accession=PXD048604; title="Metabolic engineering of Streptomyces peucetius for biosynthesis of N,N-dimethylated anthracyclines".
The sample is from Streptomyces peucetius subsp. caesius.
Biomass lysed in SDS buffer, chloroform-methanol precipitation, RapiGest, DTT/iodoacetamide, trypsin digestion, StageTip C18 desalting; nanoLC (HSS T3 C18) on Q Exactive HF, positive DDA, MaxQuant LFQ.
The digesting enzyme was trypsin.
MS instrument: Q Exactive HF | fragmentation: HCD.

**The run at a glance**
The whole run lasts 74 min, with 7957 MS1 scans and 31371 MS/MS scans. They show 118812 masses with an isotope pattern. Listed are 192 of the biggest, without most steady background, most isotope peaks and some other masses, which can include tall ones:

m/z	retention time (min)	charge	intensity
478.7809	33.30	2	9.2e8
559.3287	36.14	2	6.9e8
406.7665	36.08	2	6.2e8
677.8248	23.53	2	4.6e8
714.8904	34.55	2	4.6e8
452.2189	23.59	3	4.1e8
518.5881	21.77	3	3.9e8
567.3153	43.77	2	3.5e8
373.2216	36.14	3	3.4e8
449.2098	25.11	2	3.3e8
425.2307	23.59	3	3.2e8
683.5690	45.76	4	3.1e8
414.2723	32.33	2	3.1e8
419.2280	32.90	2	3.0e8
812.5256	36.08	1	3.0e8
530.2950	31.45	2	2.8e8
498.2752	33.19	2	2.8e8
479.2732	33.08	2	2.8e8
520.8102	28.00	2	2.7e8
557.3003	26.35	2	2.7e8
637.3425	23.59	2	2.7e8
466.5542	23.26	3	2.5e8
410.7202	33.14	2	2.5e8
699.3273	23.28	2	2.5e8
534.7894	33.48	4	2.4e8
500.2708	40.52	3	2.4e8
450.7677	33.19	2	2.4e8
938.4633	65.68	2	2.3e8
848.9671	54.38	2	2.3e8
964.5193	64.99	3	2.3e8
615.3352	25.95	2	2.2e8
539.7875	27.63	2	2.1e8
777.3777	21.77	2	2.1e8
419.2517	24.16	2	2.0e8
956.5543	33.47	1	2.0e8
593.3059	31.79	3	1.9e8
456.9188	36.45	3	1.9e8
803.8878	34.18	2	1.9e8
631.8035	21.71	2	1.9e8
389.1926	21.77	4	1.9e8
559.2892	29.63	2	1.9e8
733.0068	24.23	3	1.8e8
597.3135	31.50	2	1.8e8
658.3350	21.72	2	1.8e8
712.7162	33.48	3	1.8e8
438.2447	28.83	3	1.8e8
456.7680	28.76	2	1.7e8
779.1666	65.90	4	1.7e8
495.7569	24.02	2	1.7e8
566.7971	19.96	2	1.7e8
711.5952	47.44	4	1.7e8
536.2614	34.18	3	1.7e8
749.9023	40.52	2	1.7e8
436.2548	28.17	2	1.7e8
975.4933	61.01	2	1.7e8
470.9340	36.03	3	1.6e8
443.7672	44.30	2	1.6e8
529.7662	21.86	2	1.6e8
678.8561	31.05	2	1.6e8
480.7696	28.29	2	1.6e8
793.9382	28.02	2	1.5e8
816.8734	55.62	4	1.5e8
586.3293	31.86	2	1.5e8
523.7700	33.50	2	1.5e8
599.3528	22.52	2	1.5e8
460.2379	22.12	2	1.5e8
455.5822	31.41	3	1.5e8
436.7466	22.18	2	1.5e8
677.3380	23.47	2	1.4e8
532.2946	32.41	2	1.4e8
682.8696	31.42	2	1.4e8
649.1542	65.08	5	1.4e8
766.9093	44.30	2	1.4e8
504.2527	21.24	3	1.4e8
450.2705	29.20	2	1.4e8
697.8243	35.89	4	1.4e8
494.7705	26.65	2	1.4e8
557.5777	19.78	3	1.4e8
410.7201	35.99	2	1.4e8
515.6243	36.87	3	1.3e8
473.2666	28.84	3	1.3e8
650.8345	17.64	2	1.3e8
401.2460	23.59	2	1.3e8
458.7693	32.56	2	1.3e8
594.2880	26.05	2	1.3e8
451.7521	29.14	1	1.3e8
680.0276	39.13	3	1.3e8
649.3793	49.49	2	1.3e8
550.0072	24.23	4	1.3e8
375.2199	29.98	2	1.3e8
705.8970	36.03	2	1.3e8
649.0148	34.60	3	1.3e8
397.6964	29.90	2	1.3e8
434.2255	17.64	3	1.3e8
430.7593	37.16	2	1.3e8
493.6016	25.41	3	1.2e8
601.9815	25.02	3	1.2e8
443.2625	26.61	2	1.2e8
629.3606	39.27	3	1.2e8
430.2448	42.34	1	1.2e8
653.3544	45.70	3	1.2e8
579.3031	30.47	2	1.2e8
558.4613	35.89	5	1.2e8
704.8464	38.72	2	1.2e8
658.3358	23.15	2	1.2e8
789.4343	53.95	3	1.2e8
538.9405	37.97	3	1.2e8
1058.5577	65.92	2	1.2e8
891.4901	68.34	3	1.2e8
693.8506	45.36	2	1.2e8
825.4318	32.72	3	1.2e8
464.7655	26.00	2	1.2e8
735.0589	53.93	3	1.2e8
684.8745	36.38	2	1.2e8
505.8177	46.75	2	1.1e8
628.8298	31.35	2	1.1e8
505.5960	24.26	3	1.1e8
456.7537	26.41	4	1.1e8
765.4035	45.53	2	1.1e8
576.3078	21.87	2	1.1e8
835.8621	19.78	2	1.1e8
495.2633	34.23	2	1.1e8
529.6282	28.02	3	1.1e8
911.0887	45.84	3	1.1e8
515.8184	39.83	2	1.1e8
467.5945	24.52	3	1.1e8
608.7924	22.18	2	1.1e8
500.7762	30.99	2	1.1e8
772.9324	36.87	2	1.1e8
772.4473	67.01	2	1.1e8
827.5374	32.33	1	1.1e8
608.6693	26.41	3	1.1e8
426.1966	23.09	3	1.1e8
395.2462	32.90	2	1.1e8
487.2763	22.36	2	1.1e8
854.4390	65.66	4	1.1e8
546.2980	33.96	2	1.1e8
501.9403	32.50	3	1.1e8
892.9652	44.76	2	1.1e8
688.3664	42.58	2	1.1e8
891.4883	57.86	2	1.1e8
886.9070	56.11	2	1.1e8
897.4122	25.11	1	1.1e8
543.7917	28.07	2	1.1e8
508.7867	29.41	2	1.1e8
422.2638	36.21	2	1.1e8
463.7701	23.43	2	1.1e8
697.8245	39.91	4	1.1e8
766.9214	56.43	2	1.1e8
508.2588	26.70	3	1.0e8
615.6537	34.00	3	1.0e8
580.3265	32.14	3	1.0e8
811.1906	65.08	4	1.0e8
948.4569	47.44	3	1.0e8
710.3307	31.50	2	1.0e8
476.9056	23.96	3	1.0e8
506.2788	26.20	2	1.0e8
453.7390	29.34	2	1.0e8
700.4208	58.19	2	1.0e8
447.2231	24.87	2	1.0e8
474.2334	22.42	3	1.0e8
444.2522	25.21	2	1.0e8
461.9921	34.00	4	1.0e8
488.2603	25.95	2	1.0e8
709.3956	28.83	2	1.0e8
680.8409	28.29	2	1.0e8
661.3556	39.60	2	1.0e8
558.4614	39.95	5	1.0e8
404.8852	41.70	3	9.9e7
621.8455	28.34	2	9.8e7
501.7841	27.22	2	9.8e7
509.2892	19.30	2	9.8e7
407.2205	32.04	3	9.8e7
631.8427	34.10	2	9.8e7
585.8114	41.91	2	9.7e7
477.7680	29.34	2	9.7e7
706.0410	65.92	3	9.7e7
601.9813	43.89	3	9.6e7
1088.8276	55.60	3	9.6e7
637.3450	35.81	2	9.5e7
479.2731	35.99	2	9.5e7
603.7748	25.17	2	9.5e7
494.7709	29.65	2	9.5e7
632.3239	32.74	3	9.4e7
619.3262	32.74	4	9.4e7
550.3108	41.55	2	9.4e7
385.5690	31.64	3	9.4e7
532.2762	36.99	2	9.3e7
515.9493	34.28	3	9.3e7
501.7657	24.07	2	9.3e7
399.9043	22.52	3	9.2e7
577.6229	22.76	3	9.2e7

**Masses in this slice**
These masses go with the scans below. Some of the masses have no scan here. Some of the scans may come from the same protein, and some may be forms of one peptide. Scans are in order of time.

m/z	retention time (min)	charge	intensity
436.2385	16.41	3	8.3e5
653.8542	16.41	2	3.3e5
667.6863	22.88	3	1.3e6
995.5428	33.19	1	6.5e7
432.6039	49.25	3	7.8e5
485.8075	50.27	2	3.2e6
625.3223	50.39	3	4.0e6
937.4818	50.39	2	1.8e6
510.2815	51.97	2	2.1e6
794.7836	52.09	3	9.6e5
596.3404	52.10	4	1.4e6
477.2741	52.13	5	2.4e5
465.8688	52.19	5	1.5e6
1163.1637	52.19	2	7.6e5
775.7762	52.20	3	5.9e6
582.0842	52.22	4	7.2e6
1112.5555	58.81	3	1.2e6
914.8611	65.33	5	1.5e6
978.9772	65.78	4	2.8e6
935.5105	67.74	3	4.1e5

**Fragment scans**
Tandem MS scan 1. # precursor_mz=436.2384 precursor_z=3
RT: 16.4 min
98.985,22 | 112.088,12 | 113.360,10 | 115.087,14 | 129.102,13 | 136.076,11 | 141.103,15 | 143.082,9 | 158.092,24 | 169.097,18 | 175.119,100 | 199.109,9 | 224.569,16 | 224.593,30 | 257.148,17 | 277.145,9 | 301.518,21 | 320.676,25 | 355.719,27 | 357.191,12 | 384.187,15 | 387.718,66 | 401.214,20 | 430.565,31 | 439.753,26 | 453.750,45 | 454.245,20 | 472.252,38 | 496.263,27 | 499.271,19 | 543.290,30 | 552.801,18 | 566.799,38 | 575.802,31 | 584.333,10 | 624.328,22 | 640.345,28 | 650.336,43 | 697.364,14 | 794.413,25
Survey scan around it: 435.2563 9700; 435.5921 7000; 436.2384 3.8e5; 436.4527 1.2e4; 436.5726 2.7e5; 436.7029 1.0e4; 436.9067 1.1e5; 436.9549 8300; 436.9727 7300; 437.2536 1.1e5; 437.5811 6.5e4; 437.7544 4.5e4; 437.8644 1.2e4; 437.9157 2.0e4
Suggested sequence: RAERPGPAAPER [99%]
Fragment annotation:
98.985,22 = unknown | 112.088,12 = imm. R-NH3 | 113.360,10 = unknown | 115.087,14 = int(AA-CO) | 129.102,13 = unknown | 136.076,11 = unknown | 141.103,15 = int(PA-CO) | 143.082,9 = int(AA) | 158.092,24 = y(1)-NH3+ | 169.097,18 = int(PA) | 175.119,100 = y(1)+ | 199.109,9 = unknown | 224.569,16 = unknown | 224.593,30 = unknown | 257.148,17 = b(4)++ | 277.145,9 = unknown | 301.518,21 = unknown | 320.676,25 = y(6)++ | 355.719,27 = unknown | 357.191,12 = b(3)+ | 384.187,15 = y(3)-NH3+ | 387.718,66 = unknown | 401.214,20 = y(3)+ | 430.565,31 = parent-NH3+++ | 439.753,26 = unknown | 453.750,45 = b(9)++ | 454.245,20 = y(4)-H2O+ | 472.252,38 = y(4)+ | 496.263,27 = b(4)-NH3+ | 499.271,19 = unknown | 543.290,30 = y(5)+ | 552.801,18 = unknown | 566.799,38 = b(11)++ | 575.802,31 = y(11)++ | 584.333,10 = unknown | 624.328,22 = unknown | 640.345,28 = y(6)+ | 650.336,43 = b(6)-NH3+ | 697.364,14 = y(7)+ | 794.413,25 = y(8)+

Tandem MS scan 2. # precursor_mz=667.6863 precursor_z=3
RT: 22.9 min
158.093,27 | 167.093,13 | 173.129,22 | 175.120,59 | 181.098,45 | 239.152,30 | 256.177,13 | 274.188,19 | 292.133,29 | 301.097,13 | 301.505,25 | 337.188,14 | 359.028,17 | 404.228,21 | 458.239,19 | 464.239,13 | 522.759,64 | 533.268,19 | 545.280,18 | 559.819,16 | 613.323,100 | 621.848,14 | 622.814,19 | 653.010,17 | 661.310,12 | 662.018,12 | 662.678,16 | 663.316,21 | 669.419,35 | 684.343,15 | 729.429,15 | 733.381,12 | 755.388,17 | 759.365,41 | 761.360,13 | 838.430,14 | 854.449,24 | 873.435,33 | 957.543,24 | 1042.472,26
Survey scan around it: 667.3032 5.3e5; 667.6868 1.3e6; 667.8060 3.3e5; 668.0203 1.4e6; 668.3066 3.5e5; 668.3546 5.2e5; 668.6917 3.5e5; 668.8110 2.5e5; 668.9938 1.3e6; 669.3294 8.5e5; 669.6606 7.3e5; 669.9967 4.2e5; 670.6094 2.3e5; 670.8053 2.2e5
Suggested sequence: VRATTTVVEERPEEGTAR [90%]
Fragment annotation:
158.093,27 = y(1)-NH3+ | 167.093,13 = unknown | 173.129,22 = unknown | 175.120,59 = y(1)+ | 181.098,45 = unknown | 239.152,30 = b(2)-NH3+ | 256.177,13 = b(2)+ | 274.188,19 = unknown | 292.133,29 = unknown | 301.097,13 = unknown | 301.505,25 = unknown | 337.188,14 = unknown | 359.028,17 = unknown | 404.228,21 = y(4)+ | 458.239,19 = y(8)++ | 464.239,13 = unknown | 522.759,64 = y(9)++ | 533.268,19 = y(5)+ | 545.280,18 = unknown | 559.819,16 = unknown | 613.323,100 = b(6)-NH3+ | 621.848,14 = b(11)++ | 622.814,19 = unknown | 653.010,17 = unknown | 661.310,12 = unknown | 662.018,12 = parent-NH3+++ | 662.678,16 = unknown | 663.316,21 = unknown | 669.419,35 = unknown | 684.343,15 = unknown | 729.429,15 = b(7)+ | 733.381,12 = unknown | 755.388,17 = unknown | 759.365,41 = y(7)+ | 761.360,13 = unknown | 838.430,14 = unknown | 854.449,24 = unknown | 873.435,33 = y(16)++ | 957.543,24 = b(9)+ | 1042.472,26 = unknown

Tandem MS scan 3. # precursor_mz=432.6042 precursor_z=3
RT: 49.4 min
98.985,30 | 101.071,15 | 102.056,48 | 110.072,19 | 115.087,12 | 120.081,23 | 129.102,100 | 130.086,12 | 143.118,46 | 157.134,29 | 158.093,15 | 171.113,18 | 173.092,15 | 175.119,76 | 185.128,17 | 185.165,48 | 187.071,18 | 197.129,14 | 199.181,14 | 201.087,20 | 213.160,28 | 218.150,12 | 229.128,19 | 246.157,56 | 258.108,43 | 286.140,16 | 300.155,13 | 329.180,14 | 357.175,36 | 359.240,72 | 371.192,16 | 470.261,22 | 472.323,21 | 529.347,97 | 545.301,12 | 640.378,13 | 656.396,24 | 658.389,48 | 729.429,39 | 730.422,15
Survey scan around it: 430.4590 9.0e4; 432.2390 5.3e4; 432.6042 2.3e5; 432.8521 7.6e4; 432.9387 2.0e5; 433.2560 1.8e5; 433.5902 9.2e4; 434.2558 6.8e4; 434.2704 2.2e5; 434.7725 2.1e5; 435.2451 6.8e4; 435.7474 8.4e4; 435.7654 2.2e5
Suggested sequence: VALKLDPDLLAK [90%]
Source protein: Lipid II isoglutaminyl synthase (glutamine-hydrolyzing) subunit MurT (murT, A0ABY6I485)
Fragment annotation:
98.985,30 = unknown | 101.071,15 = unknown | 102.056,48 = unknown | 110.072,19 = unknown | 115.087,12 = unknown | 120.081,23 = unknown | 129.102,100 = y(1)-H2O+ | 130.086,12 = y(1)-NH3+ | 143.118,46 = a(2)+ | 157.134,29 = unknown | 158.093,15 = unknown | 171.113,18 = b(2)+ | 173.092,15 = unknown | 175.119,76 = unknown | 185.128,17 = unknown | 185.165,48 = unknown | 187.071,18 = unknown | 197.129,14 = unknown | 199.181,14 = unknown | 201.087,20 = unknown | 213.160,28 = unknown | 218.150,12 = y(2)+ | 229.128,19 = unknown | 246.157,56 = unknown | 258.108,43 = unknown | 286.140,16 = unknown | 300.155,13 = unknown | 329.180,14 = unknown | 357.175,36 = unknown | 359.240,72 = unknown | 371.192,16 = unknown | 470.261,22 = unknown | 472.323,21 = unknown | 529.347,97 = unknown | 545.301,12 = unknown | 640.378,13 = unknown | 656.396,24 = y(6)+ | 658.389,48 = unknown | 729.429,39 = unknown | 730.422,15 = unknown
Probably mixed in: VIADAVAEGLIAR [z=3] - y(1)+ 175.12, b(2)+ 213.16, y(2)+ 246.16, y(3)+ 359.24, b(5)+ 470.26, y(4)+ 472.32, y(5)+ 529.35, y(6)+ 658.39, y(7)+ 729.43

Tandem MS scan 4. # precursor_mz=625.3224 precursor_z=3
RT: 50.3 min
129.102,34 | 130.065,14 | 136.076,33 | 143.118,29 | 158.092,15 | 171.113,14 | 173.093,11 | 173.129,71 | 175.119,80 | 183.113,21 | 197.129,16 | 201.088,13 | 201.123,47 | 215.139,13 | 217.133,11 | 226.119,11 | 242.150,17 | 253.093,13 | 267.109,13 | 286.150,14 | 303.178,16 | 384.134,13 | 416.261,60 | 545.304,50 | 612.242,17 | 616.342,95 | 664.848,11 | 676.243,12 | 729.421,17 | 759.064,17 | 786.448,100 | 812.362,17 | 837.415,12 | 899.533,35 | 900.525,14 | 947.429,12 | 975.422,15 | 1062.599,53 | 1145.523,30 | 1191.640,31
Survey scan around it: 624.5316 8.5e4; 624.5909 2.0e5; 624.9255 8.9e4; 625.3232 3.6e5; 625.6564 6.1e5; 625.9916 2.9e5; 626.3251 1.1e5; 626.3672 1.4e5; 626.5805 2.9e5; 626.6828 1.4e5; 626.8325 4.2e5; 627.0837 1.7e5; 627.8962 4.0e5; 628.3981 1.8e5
Suggested sequence: VTVMDHEYLGLAELQR [99%]
Fragment annotation:
129.102,34 = unknown | 130.065,14 = unknown | 136.076,33 = imm. Y | 143.118,29 = int(LG-CO) | 158.092,15 = y(1)-NH3+ | 171.113,14 = int(LG) | 173.093,11 = int(AE-CO) | 173.129,71 = a(2)+ | 175.119,80 = y(1)+ | 183.113,21 = b(2)-H2O+ | 197.129,16 = unknown | 201.088,13 = int(AE) | 201.123,47 = b(2)+ | 215.139,13 = unknown | 217.133,11 = unknown | 226.119,11 = unknown | 242.150,17 = int(LQ) | 253.093,13 = int(DH) | 267.109,13 = int(HE) | 286.150,14 = y(2)-NH3+ | 303.178,16 = y(2)+ | 384.134,13 = int(MDH) | 416.261,60 = y(3)+ | 545.304,50 = y(4)+ | 612.242,17 = unknown | 616.342,95 = y(5)+ | 664.848,11 = y(11)++ | 676.243,12 = unknown | 729.421,17 = y(6)+ | 759.064,17 = unknown | 786.448,100 = y(7)+ | 812.362,17 = b(7)+ | 837.415,12 = y(14)++ | 899.533,35 = y(8)+ | 900.525,14 = unknown | 947.429,12 = a(8)+ | 975.422,15 = b(8)+ | 1062.599,53 = y(9)+ | 1145.523,30 = b(10)+ | 1191.640,31 = y(10)+

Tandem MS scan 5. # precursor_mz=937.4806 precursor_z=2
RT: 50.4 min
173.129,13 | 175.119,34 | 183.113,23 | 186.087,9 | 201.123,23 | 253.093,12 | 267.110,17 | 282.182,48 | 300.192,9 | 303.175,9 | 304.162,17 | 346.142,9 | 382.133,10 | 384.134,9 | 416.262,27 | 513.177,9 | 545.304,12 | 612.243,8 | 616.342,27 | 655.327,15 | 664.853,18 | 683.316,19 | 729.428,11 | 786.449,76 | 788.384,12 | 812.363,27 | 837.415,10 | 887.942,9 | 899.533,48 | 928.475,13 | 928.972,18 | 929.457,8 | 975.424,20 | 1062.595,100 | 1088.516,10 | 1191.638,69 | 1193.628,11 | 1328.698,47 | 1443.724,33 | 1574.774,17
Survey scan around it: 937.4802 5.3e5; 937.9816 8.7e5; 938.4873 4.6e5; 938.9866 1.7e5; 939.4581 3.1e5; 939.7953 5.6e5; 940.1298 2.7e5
The same neutral mass as scan 4, at another charge and at about the same time. Recurring here: that scan's y(5)+, y(6)+, y(7)+, y(8)+, y(9)+, y(10)+, y(11)++ and y(14)++.
Suggested sequence: VTVMDHEYLGLAELQR [99%]
Fragment annotation:
173.129,13 = a(2)+ | 175.119,34 = y(1)+ | 183.113,23 = b(2)-H2O+ | 186.087,9 = unknown | 201.123,23 = b(2)+ | 253.093,12 = int(DH) | 267.110,17 = int(HE) | 282.182,48 = b(3)-H2O+ | 300.192,9 = b(3)+ | 303.175,9 = y(2)+ | 304.162,17 = unknown | 346.142,9 = int(VMD) | 382.133,10 = int(DHE) | 384.134,9 = int(MDH) | 416.262,27 = y(3)+ | 513.177,9 = int(MDHE) | 545.304,12 = y(4)+ | 612.243,8 = unknown | 616.342,27 = y(5)+ | 655.327,15 = a(6)+ | 664.853,18 = y(11)++ | 683.316,19 = b(6)+ | 729.428,11 = y(6)+ | 786.449,76 = y(7)+ | 788.384,12 = unknown | 812.363,27 = b(7)+ | 837.415,10 = y(14)++ | 887.942,9 = y(15)++ | 899.533,48 = y(8)+ | 928.475,13 = parent-H2O++ | 928.972,18 = parent-NH3++ | 929.457,8 = unknown | 975.424,20 = b(8)+ | 1062.595,100 = y(9)+ | 1088.516,10 = b(9)+ | 1191.638,69 = y(10)+ | 1193.628,11 = unknown | 1328.698,47 = y(11)+ | 1443.724,33 = y(12)+ | 1574.774,17 = y(13)+

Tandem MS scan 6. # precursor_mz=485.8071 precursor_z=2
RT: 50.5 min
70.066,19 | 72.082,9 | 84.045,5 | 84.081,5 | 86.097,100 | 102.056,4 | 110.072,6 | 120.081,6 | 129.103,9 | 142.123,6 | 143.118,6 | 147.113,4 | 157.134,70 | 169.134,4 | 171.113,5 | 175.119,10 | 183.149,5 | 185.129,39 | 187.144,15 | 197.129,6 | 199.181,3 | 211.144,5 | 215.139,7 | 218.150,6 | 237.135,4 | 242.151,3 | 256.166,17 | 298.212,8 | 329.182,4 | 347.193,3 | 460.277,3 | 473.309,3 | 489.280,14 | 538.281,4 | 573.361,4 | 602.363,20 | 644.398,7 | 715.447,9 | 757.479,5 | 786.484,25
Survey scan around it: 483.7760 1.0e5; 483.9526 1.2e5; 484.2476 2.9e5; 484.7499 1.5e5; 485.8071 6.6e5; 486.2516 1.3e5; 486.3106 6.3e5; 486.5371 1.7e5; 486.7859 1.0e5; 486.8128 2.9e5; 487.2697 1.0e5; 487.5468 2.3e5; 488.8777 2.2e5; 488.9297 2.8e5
Suggested sequence: AIALLNLSR [99%]
Source protein: Lipid II isoglutaminyl synthase (glutamine-hydrolyzing) subunit MurT (murT, A0ABY6I485)
Fragment annotation:
70.066,19 = unknown | 72.082,9 = unknown | 84.045,5 = unknown | 84.081,5 = unknown | 86.097,100 = imm. L/I | 102.056,4 = unknown | 110.072,6 = unknown | 120.081,6 = unknown | 129.103,9 = unknown | 142.123,6 = unknown | 143.118,6 = unknown | 147.113,4 = unknown | 157.134,70 = a(2)+ | 169.134,4 = unknown | 171.113,5 = unknown | 175.119,10 = y(1)+ | 183.149,5 = unknown | 185.129,39 = b(2)+ | 187.144,15 = unknown | 197.129,6 = unknown | 199.181,3 = unknown | 211.144,5 = unknown | 215.139,7 = unknown | 218.150,6 = unknown | 237.135,4 = unknown | 242.151,3 = unknown | 256.166,17 = b(3)+ | 298.212,8 = int(IAL) | 329.182,4 = unknown | 347.193,3 = unknown | 460.277,3 = unknown | 473.309,3 = unknown | 489.280,14 = y(4)+ | 538.281,4 = unknown | 573.361,4 = unknown | 602.363,20 = y(5)+ | 644.398,7 = unknown | 715.447,9 = y(6)+ | 757.479,5 = unknown | 786.484,25 = y(7)+

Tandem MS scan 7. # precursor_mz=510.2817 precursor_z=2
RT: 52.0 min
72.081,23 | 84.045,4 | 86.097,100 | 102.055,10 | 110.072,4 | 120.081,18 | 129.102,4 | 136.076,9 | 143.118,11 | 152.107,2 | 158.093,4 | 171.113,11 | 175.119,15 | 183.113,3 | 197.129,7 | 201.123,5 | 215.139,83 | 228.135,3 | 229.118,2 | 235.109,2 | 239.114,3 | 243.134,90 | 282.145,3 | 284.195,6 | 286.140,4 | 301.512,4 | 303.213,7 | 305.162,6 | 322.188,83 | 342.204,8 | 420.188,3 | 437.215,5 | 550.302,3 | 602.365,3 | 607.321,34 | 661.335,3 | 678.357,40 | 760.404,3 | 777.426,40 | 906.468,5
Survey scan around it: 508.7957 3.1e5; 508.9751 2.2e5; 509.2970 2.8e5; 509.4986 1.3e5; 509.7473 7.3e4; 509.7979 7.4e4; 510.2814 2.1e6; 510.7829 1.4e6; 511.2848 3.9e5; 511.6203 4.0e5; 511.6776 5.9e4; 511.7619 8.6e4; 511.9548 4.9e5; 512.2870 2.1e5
Suggested sequence: LEVAGLDFR [99%]
Source protein: Lipid II isoglutaminyl synthase (glutamine-hydrolyzing) subunit MurT (murT, A0ABY6I485)
Fragment annotation:
72.081,23 = imm. V | 84.045,4 = imm. E-H2O | 86.097,100 = imm. L/I | 102.055,10 = imm. E | 110.072,4 = unknown | 120.081,18 = imm. F | 129.102,4 = unknown | 136.076,9 = unknown | 143.118,11 = int(VA-CO) | 152.107,2 = unknown | 158.093,4 = y(1)-NH3+ | 171.113,11 = int(VA) | 175.119,15 = y(1)+ | 183.113,3 = unknown | 197.129,7 = unknown | 201.123,5 = int(EV-CO) | 215.139,83 = a(2)+ | 228.135,3 = int(VAG) | 229.118,2 = int(EV) | 235.109,2 = unknown | 239.114,3 = unknown | 243.134,90 = b(2)+ | 282.145,3 = unknown | 284.195,6 = unknown | 286.140,4 = int(GLD) | 301.512,4 = unknown | 303.213,7 = unknown | 305.162,6 = y(2)-NH3+ | 322.188,83 = y(2)+ | 342.204,8 = b(3)+ | 420.188,3 = y(3)-NH3+ | 437.215,5 = y(3)+ | 550.302,3 = y(4)+ | 602.365,3 = unknown | 607.321,34 = y(5)+ | 661.335,3 = y(6)-NH3+ | 678.357,40 = y(6)+ | 760.404,3 = y(7)-NH3+ | 777.426,40 = y(7)+ | 906.468,5 = y(8)+

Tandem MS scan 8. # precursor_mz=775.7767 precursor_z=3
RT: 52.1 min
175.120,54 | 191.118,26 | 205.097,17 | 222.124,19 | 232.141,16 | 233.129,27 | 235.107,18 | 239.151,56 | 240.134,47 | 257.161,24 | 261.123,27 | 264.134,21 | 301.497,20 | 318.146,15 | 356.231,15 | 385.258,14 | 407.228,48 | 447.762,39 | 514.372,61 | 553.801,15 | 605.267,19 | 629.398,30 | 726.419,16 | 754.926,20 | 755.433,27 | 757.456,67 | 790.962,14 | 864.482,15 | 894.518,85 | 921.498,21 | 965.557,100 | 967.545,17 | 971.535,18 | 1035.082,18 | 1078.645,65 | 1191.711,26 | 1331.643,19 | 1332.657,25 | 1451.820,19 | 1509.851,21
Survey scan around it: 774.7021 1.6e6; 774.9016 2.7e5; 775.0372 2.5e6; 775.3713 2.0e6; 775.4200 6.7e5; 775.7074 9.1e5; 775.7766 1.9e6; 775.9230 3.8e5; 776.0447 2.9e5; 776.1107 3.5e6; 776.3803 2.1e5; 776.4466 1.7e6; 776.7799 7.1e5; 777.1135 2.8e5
Suggested sequence: KQKVDFAGPYLLAHQDLLIR [99%]
Fragment annotation:
175.120,54 = y(1)+ | 191.118,26 = unknown | 205.097,17 = unknown | 222.124,19 = unknown | 232.141,16 = unknown | 233.129,27 = int(PY-CO) | 235.107,18 = unknown | 239.151,56 = b(2)-H2O+ | 240.134,47 = b(2)-NH3+ | 257.161,24 = b(2)+ | 261.123,27 = int(PY) | 264.134,21 = unknown | 301.497,20 = unknown | 318.146,15 = int(GPY) | 356.231,15 = int(QKV) | 385.258,14 = b(3)+ | 407.228,48 = unknown | 447.762,39 = y(7)++ | 514.372,61 = y(4)+ | 553.801,15 = unknown | 605.267,19 = unknown | 629.398,30 = y(5)+ | 726.419,16 = y(12)++ | 754.926,20 = y(13)++ | 755.433,27 = y(13)++ isotope | 757.456,67 = y(6)+ | 790.962,14 = unknown | 864.482,15 = unknown | 894.518,85 = y(7)+ | 921.498,21 = y(16)++ | 965.557,100 = y(8)+ | 967.545,17 = unknown | 971.535,18 = b(9)+ | 1035.082,18 = y(18)++ | 1078.645,65 = y(9)+ | 1191.711,26 = y(10)+ | 1331.643,19 = unknown | 1332.657,25 = unknown | 1451.820,19 = y(12)+ | 1509.851,21 = unknown

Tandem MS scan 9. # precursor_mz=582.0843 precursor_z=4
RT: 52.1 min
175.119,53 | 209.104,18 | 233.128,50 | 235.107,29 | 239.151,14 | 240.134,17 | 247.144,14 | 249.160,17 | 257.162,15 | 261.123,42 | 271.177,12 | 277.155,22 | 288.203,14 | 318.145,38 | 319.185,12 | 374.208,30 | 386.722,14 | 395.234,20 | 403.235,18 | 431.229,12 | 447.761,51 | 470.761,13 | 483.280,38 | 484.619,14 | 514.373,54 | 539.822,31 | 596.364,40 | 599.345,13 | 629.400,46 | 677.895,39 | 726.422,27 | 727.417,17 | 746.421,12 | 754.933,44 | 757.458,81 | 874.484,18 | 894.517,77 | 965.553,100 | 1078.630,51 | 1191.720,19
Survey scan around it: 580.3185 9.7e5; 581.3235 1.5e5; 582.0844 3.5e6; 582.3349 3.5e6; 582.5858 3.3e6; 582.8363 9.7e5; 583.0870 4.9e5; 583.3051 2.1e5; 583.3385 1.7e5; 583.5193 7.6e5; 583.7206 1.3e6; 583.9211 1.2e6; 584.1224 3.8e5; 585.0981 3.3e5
Same neutral mass as scan 8, in a different charge state and at about the same time. Recurring here: that scan's y(6)+, y(7)+, y(7)++, y(8)+, y(9)+, y(10)+, y(12)++ and y(13)++.
Suggested sequence: KQKVDFAGPYLLAHQDLLIR [99%]
Fragment annotation:
175.119,53 = y(1)+ | 209.104,18 = int(AH) | 233.128,50 = int(PY-CO) | 235.107,29 = unknown | 239.151,14 = b(2)-H2O+ | 240.134,17 = b(2)-NH3+ | 247.144,14 = unknown | 249.160,17 = int(YL-CO) | 257.162,15 = b(2)+ | 261.123,42 = int(PY) | 271.177,12 = y(2)-NH3+ | 277.155,22 = int(YL) | 288.203,14 = y(2)+ | 318.145,38 = int(GPY) | 319.185,12 = unknown | 374.208,30 = int(PYL) | 386.722,14 = unknown | 395.234,20 = unknown | 403.235,18 = unknown | 431.229,12 = int(GPYL) | 447.761,51 = y(7)++ | 470.761,13 = unknown | 483.280,38 = y(8)++ | 484.619,14 = y(12)+++ | 514.373,54 = y(4)+ | 539.822,31 = y(9)++ | 596.364,40 = y(10)++ | 599.345,13 = b(5)+ | 629.400,46 = y(5)+ | 677.895,39 = y(11)++ | 726.422,27 = y(12)++ | 727.417,17 = unknown | 746.421,12 = b(6)+ | 754.933,44 = y(13)++ | 757.458,81 = y(6)+ | 874.484,18 = b(8)+ | 894.517,77 = y(7)+ | 965.553,100 = y(8)+ | 1078.630,51 = y(9)+ | 1191.720,19 = y(10)+

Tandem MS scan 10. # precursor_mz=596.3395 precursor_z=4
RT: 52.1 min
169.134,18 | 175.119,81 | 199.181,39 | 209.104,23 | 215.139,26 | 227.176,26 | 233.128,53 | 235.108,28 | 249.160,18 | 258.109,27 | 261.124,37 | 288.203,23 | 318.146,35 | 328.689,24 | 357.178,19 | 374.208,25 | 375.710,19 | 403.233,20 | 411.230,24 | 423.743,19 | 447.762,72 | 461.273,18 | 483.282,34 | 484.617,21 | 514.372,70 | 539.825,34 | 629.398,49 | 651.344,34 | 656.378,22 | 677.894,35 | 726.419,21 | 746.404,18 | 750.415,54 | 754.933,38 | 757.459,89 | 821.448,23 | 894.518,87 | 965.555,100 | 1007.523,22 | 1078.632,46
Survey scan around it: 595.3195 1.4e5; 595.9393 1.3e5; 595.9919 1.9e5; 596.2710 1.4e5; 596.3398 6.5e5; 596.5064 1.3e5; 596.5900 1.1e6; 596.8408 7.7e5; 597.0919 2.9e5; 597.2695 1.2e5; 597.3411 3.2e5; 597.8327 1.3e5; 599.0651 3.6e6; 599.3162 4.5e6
Suggested sequence: (cam)-KQKVDFAGPYLLAHQDLLIR [30%]; or K(cam)QKVDFAGPYLLAHQDLLIR [20%]; or KQK(cam)VDFAGPYLLAHQDLLIR [20%]
Same sequence; the site is what is uncertain.
Fragment annotation under the best match:
169.134,18 = unknown | 175.119,81 = y(1)+ | 199.181,39 = int(LL-CO) | 209.104,23 = int(AH) | 215.139,26 = unknown | 227.176,26 = int(LL) | 233.128,53 = int(PY-CO) | 235.108,28 = unknown | 249.160,18 = unknown | 258.109,27 = unknown | 261.124,37 = int(PY) | 288.203,23 = y(2)+ | 318.146,35 = int(GPY) | 328.689,24 = b(5)++ | 357.178,19 = int(QDL) | 374.208,25 = int(PYL) | 375.710,19 = unknown | 403.233,20 = unknown | 411.230,24 = unknown | 423.743,19 = unknown | 447.762,72 = y(7)++ | 461.273,18 = int(YLLA) | 483.282,34 = y(8)++ | 484.617,21 = y(12)+++ | 514.372,70 = y(4)+ | 539.825,34 = y(9)++ | 629.398,49 = y(5)+ | 651.344,34 = unknown | 656.378,22 = b(5)+ | 677.894,35 = y(11)++ | 726.419,21 = y(12)++ | 746.404,18 = unknown | 750.415,54 = unknown | 754.933,38 = y(13)++ | 757.459,89 = y(6)+ | 821.448,23 = unknown | 894.518,87 = y(7)+ | 965.555,100 = y(8)+ | 1007.523,22 = unknown | 1078.632,46 = y(9)+

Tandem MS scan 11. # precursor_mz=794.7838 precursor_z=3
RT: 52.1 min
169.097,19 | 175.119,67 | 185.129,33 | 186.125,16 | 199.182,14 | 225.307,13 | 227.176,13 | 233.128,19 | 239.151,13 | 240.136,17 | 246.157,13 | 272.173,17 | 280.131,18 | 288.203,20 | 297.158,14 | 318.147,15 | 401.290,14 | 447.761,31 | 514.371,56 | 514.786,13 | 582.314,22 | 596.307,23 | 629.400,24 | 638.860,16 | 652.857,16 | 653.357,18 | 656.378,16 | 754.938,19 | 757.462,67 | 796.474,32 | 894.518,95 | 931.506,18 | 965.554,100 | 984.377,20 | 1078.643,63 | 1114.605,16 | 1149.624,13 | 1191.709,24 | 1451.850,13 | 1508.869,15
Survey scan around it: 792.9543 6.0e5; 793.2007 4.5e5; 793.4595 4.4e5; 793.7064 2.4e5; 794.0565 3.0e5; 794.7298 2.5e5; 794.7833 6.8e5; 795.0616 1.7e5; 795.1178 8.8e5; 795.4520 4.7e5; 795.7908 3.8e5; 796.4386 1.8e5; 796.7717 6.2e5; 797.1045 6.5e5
Relative to scan 8, the neutral mass is about 57.02 Da heavier. The peaks in common include scan 8's y(6)+, y(7)+, y(7)++, y(8)+, y(9)+, y(10)+, y(12)+ and y(13)++.
Suggested sequence: (cam)-KQKVDFAGPYLLAHQDLLIR [85%]; or K(cam)QKVDFAGPYLLAHQDLLIR [5%]
Same sequence; the site is what is uncertain.
Fragment annotation under the best match:
169.097,19 = unknown | 175.119,67 = y(1)+ | 185.129,33 = int(LA) | 186.125,16 = b(1)+ | 199.182,14 = int(LL-CO) | 225.307,13 = unknown | 227.176,13 = int(LL) | 233.128,19 = unknown | 239.151,13 = unknown | 240.136,17 = unknown | 246.157,13 = unknown | 272.173,17 = unknown | 280.131,18 = unknown | 288.203,20 = y(2)+ | 297.158,14 = b(2)-NH3+ | 318.147,15 = int(GPY) | 401.290,14 = y(3)+ | 447.761,31 = y(7)++ | 514.371,56 = y(4)+ | 514.786,13 = b(9)++ | 582.314,22 = unknown | 596.307,23 = b(10)++ | 629.400,24 = y(5)+ | 638.860,16 = unknown | 652.857,16 = b(11)++ | 653.357,18 = b(11)++ isotope | 656.378,16 = b(5)+ | 754.938,19 = y(13)++ | 757.462,67 = y(6)+ | 796.474,32 = unknown | 894.518,95 = y(7)+ | 931.506,18 = b(8)+ | 965.554,100 = y(8)+ | 984.377,20 = unknown | 1078.643,63 = y(9)+ | 1114.605,16 = unknown | 1149.624,13 = unknown | 1191.709,24 = y(10)+ | 1451.850,13 = y(12)+ | 1508.869,15 = y(13)+

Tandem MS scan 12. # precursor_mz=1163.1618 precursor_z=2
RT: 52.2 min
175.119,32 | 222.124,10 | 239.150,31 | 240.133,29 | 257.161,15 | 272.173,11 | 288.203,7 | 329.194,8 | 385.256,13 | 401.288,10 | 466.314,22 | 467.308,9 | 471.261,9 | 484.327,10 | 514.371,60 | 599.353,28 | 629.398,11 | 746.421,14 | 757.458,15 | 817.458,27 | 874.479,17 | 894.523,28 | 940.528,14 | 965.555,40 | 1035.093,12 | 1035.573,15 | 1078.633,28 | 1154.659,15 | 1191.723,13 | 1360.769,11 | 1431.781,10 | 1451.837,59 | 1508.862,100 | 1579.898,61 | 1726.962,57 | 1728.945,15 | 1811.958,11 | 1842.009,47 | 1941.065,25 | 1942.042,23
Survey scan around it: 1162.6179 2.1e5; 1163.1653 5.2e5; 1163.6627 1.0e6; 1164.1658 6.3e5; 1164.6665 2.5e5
Same neutral mass as scan 8, in a different charge state and at about the same time. Recurring here: scan 8's y(4)+, y(5)+, y(6)+, y(7)+, y(8)+, y(9)+, y(10)+ and y(12)+.
Suggested sequence: KQKVDFAGPYLLAHQDLLIR [99%]
Fragment annotation:
175.119,32 = y(1)+ | 222.124,10 = unknown | 239.150,31 = b(2)-H2O+ | 240.133,29 = b(2)-NH3+ | 257.161,15 = b(2)+ | 272.173,11 = unknown | 288.203,7 = y(2)+ | 329.194,8 = unknown | 385.256,13 = b(3)+ | 401.288,10 = y(3)+ | 466.314,22 = b(4)-H2O+ | 467.308,9 = unknown | 471.261,9 = unknown | 484.327,10 = b(4)+ | 514.371,60 = y(4)+ | 599.353,28 = b(5)+ | 629.398,11 = y(5)+ | 746.421,14 = b(6)+ | 757.458,15 = y(6)+ | 817.458,27 = b(7)+ | 874.479,17 = b(8)+ | 894.523,28 = y(7)+ | 940.528,14 = unknown | 965.555,40 = y(8)+ | 1035.093,12 = unknown | 1035.573,15 = unknown | 1078.633,28 = y(9)+ | 1154.659,15 = unknown | 1191.723,13 = y(10)+ | 1360.769,11 = b(12)+ | 1431.781,10 = unknown | 1451.837,59 = y(12)+ | 1508.862,100 = y(13)+ | 1579.898,61 = y(14)+ | 1726.962,57 = y(15)+ | 1728.945,15 = unknown | 1811.958,11 = b(16)+ | 1842.009,47 = y(16)+ | 1941.065,25 = y(17)+ | 1942.042,23 = unknown

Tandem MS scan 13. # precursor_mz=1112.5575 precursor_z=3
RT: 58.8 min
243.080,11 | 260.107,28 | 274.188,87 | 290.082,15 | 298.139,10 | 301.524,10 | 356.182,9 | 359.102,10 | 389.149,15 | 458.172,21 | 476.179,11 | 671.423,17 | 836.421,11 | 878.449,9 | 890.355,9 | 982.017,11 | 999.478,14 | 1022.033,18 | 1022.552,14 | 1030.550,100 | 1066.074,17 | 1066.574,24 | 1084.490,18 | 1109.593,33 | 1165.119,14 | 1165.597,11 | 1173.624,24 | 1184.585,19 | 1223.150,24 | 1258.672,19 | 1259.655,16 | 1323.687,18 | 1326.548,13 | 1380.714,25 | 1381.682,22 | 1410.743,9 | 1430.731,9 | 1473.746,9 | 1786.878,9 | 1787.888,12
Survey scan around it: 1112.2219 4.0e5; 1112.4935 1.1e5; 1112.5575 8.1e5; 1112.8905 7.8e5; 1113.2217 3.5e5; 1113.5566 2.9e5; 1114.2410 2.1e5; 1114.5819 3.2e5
Suggested sequence: VC(cam)ESVDEAVQSAPPGRIELIANYTAFQDVR as its M+1 isotope [99%]
Source protein: Lipid II isoglutaminyl synthase (glutamine-hydrolyzing) subunit MurT (murT, A0ABY6I485)
Fragment annotation:
243.080,11 = unknown | 260.107,28 = b(2)+ | 274.188,87 = y(2)+ | 290.082,15 = int(C(cam)E) | 298.139,10 = unknown | 301.524,10 = unknown | 356.182,9 = unknown | 359.102,10 = unknown | 389.149,15 = b(3)+ | 458.172,21 = b(4)-H2O+ | 476.179,11 = b(4)+ | 671.423,17 = unknown | 836.421,11 = y(7)+ | 878.449,9 = unknown | 890.355,9 = b(8)+ | 982.017,11 = y(17)++ | 999.478,14 = y(8)+ | 1022.033,18 = y(18)-NH3++ | 1022.552,14 = unknown | 1030.550,100 = y(18)++ | 1066.074,17 = y(19)++ | 1066.574,24 = y(19)++ isotope | 1084.490,18 = unknown | 1109.593,33 = y(20)++ | 1165.119,14 = y(21)-NH3++ | 1165.597,11 = unknown | 1173.624,24 = y(21)++ | 1184.585,19 = y(10)+ | 1223.150,24 = y(22)++ | 1258.672,19 = y(23)++ | 1259.655,16 = unknown | 1323.687,18 = unknown | 1326.548,13 = unknown | 1380.714,25 = y(25)++ | 1381.682,22 = unknown | 1410.743,9 = y(12)+ | 1430.731,9 = unknown | 1473.746,9 = b(27)++ | 1786.878,9 = unknown | 1787.888,12 = unknown

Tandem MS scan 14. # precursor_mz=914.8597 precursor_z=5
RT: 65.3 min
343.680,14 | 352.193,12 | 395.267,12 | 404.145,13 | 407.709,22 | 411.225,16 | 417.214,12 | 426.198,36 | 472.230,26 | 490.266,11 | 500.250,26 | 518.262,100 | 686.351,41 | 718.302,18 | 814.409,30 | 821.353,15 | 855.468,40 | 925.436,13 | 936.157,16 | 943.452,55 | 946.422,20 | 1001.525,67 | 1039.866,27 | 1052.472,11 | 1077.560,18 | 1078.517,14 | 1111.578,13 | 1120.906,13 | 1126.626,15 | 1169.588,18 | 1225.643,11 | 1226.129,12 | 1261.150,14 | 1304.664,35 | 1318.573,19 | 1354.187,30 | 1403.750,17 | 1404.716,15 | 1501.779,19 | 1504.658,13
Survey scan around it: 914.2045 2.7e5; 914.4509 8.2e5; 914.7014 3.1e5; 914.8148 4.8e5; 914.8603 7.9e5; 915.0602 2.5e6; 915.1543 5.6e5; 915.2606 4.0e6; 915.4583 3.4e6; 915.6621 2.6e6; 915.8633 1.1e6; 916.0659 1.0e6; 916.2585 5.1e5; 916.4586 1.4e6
Suggested sequence: no peptide assigned

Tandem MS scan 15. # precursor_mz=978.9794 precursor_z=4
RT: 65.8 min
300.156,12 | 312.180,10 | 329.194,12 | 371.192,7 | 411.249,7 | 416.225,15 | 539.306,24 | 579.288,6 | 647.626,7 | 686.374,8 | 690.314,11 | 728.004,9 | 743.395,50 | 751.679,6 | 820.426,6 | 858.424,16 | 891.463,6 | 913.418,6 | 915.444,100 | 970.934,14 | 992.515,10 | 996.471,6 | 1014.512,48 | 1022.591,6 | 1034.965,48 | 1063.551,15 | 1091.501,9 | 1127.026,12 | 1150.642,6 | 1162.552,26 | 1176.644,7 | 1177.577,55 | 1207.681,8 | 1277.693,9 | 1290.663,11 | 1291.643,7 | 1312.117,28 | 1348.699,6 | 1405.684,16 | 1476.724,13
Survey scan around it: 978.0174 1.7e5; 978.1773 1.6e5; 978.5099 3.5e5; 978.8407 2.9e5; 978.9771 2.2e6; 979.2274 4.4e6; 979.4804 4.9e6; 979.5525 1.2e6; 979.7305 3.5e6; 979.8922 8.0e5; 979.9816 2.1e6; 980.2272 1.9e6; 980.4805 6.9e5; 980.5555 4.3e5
Suggested sequence: no reliable match

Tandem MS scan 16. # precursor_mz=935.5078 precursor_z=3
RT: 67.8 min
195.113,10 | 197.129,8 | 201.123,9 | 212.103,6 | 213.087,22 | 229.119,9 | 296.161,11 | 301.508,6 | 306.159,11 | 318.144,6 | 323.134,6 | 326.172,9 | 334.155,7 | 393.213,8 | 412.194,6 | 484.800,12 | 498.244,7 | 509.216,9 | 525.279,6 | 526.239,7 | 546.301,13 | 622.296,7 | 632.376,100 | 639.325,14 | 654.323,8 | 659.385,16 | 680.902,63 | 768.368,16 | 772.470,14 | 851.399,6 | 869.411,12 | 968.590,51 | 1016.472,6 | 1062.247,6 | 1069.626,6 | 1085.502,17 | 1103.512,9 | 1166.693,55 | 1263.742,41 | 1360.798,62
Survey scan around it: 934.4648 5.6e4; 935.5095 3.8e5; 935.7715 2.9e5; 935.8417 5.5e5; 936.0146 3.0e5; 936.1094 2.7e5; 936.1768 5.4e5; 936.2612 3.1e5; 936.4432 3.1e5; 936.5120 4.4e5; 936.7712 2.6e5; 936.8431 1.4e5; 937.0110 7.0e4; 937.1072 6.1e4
Suggested sequence: NPAGWLETFSLIDPPPTPVILSVNAR [99%]
Source protein: Lipid II isoglutaminyl synthase (glutamine-hydrolyzing) subunit MurT (murT, A0ABY6I485)
Fragment annotation:
195.113,10 = int(PP) | 197.129,8 = int(PV) | 201.123,9 = int(SL) | 212.103,6 = b(2)+ | 213.087,22 = int(DP) | 229.119,9 = int(ID) | 296.161,11 = int(PPT) | 301.508,6 = unknown | 306.159,11 = unknown | 318.144,6 = unknown | 323.134,6 = b(4)-NH3+ | 326.172,9 = int(IDP) | 334.155,7 = unknown | 393.213,8 = int(PPPT) | 412.194,6 = unknown | 484.800,12 = y(9)++ | 498.244,7 = a(5)+ | 509.216,9 = b(5)-NH3+ | 525.279,6 = int(PAGWL) | 526.239,7 = b(5)+ | 546.301,13 = y(5)+ | 622.296,7 = b(6)-NH3+ | 632.376,100 = y(12)++ | 639.325,14 = b(6)+ | 654.323,8 = int(PAGWLE) | 659.385,16 = y(6)+ | 680.902,63 = y(13)++ | 768.368,16 = b(7)+ | 772.470,14 = y(7)+ | 851.399,6 = b(8)-H2O+ | 869.411,12 = b(8)+ | 968.590,51 = y(9)+ | 1016.472,6 = b(9)+ | 1062.247,6 = unknown | 1069.626,6 = y(10)+ | 1085.502,17 = b(10)-H2O+ | 1103.512,9 = b(10)+ | 1166.693,55 = y(11)+ | 1263.742,41 = y(12)+ | 1360.798,62 = y(13)+

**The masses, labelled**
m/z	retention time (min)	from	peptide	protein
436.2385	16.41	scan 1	RAERPGPAAPER	-
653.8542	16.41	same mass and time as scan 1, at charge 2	RAERPGPAAPER	-
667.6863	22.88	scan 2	VRATTTVVEERPEEGTAR	-
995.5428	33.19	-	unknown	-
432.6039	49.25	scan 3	VALKLDPDLLAK	murT
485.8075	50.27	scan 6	AIALLNLSR	murT
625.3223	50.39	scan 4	VTVMDHEYLGLAELQR	-
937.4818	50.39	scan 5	VTVMDHEYLGLAELQR	-
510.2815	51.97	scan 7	LEVAGLDFR	murT
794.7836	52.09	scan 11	(cam)-KQKVDFAGPYLLAHQDLLIR (site uncertain)	-
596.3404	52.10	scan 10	(cam)-KQKVDFAGPYLLAHQDLLIR (only a guess)	-
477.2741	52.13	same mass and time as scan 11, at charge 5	(cam)-KQKVDFAGPYLLAHQDLLIR (site uncertain)	-
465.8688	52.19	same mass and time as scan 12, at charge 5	KQKVDFAGPYLLAHQDLLIR	-
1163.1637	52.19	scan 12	KQKVDFAGPYLLAHQDLLIR	-
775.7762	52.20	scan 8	KQKVDFAGPYLLAHQDLLIR	-
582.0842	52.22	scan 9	KQKVDFAGPYLLAHQDLLIR	-
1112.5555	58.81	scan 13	VC(cam)ESVDEAVQSAPPGRIELIANYTAFQDVR as its M+1 isotope	murT
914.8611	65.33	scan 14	unknown	-
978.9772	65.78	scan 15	unknown	-
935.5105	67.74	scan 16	NPAGWLETFSLIDPPPTPVILSVNAR	murT

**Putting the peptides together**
- Scans 3, 6, 7, 13 and 16: 5 peptides of Lipid II isoglutaminyl synthase (glutamine-hydrolyzing) subunit MurT (murT, A0ABY6I485). These scans cover residues 41-52, 131-139, 307-332 and 369-407 of its 412 residues.